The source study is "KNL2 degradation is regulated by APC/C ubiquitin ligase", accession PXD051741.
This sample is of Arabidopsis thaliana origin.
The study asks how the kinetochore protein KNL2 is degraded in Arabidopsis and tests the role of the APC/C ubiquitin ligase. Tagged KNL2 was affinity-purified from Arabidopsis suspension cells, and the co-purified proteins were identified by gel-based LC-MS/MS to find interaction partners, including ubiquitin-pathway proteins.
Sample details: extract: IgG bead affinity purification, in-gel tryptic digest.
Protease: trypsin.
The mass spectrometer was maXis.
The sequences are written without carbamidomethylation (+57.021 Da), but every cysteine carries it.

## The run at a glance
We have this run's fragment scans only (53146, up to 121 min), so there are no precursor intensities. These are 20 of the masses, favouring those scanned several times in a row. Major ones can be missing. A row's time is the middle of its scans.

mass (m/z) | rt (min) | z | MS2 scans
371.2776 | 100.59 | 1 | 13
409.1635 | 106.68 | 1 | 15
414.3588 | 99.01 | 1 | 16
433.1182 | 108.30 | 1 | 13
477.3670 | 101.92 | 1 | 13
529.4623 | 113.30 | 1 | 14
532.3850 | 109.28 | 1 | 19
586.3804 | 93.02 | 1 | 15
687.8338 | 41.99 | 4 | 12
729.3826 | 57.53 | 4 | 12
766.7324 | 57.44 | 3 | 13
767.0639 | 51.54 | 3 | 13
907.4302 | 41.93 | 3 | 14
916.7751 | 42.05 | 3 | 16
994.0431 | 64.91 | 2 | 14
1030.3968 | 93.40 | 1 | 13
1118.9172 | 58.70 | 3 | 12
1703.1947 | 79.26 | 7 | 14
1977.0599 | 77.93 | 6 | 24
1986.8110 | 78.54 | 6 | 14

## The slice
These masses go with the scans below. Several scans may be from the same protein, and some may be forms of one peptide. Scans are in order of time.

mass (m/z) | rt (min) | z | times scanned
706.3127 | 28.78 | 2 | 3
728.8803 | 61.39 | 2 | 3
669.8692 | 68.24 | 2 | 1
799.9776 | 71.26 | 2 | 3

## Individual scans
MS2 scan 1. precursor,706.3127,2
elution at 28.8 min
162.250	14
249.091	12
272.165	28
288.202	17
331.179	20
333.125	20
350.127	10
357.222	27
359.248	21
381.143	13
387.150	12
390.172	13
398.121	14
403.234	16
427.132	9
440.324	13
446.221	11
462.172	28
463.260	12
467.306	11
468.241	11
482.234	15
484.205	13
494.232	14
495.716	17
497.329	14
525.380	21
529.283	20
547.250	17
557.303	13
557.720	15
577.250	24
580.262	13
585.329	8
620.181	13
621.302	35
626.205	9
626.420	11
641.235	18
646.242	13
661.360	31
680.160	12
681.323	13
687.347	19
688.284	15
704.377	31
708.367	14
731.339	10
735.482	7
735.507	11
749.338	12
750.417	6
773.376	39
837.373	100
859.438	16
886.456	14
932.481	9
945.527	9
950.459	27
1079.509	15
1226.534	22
Top hit: GQM[Oxidation]EISEAM[Oxidation]DIR [0.99]
Source protein: Protein unc-13 homolog (PATROL1, Q8RX56)
Annotated peaks: 288.202 = y2 +IR, 403.234 = y3 +D, 621.302 = y5 +AM[Oxidation], 837.373 = y7 +SE, 950.459 = y8 +I, 1079.509 = y9 +E, 1226.534 = y10 +M[Oxidation], 333.125 = b3 +GQM[Oxidation], 462.172 = b4 +E, 557.303 = y5-CH4SO, 773.376 = y7-CH4SO, 886.456 = y8-CH4SO, 390.172 = internal M[Oxidation]EI

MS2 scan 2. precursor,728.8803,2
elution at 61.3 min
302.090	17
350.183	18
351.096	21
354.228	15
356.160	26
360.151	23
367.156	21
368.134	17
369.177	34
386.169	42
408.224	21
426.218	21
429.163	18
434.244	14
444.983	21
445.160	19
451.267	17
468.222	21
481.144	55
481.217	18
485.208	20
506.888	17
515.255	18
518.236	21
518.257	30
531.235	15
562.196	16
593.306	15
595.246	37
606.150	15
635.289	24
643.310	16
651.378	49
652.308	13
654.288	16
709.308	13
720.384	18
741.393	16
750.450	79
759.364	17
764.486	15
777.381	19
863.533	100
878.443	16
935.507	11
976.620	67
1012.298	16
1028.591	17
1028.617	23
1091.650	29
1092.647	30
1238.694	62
Top hit: AM[Oxidation]M[Oxidation]DILVSLIYR [0.99]
Source protein: Eukaryotic translation initiation factor 3 subunit C (TIF3C1, O49160)
Annotated peaks: 451.267 = y3 +IYR, 651.378 = y5 +SL, 750.450 = y6 +V, 863.533 = y7 +L, 976.620 = y8 +I, 1091.650 = y9 +D, 1238.694 = y10 +M[Oxidation], 481.144 = b4, 434.244 = y3-NH3, 643.310 = b6-CH4SO, 1092.647 = y9 iso1

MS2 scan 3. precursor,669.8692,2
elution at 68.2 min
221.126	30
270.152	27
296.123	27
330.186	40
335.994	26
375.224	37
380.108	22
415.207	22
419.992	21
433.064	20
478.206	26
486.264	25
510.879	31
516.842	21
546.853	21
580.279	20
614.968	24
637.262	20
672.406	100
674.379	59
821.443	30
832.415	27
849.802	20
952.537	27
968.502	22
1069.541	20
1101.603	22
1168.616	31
Top hit: AVVTFFDAILDK [0.99]
Source protein: RNA cytidine acetyltransferase 1 (At1g10490, Q9XIK4) (or a close relative)
Annotated peaks: 375.224 = y3 +LDK, 674.379 = y6 +DAI, 821.443 = y7 +F, 968.502 = y8 +F, 1069.541 = y9 +T, 1168.616 = y10 +V

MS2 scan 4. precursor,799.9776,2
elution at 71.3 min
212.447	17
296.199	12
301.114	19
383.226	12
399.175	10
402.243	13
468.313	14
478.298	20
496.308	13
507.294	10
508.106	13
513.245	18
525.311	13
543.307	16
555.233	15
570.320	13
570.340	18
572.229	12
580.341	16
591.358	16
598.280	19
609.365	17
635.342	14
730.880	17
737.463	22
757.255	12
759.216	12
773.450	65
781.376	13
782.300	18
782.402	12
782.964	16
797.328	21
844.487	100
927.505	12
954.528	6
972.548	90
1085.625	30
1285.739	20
Top hit: IVTSLLQASLDGLLR [0.90]
Source protein: Protein unc-13 homolog (PATROL1, Q8RX56)
Annotated peaks: 773.450 = y7, 844.487 = y8 +A, 972.548 = y9 +Q, 1085.625 = y10 +L, 1285.739 = y12 +SL, 954.528 = y9-H2O, 591.358 = y11-NH3 2+, 296.199 = b3-H2O, 383.226 = b4-H2O, 496.308 = b5-H2O, 737.463 = b7-H2O

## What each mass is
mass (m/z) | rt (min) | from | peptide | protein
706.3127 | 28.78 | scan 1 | GQM[Oxidation]EISEAM[Oxidation]DIR | PATROL1
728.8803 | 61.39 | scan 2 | AM[Oxidation]M[Oxidation]DILVSLIYR | TIF3C1
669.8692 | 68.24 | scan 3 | AVVTFFDAILDK | At1g10490 (or a close relative)
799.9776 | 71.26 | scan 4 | IVTSLLQASLDGLLR | PATROL1

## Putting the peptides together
- Scans 1 and 4: 2 peptides of Protein unc-13 homolog (PATROL1, Q8RX56). These scans cover residues 263-274 and 970-984 of its 1101 residues.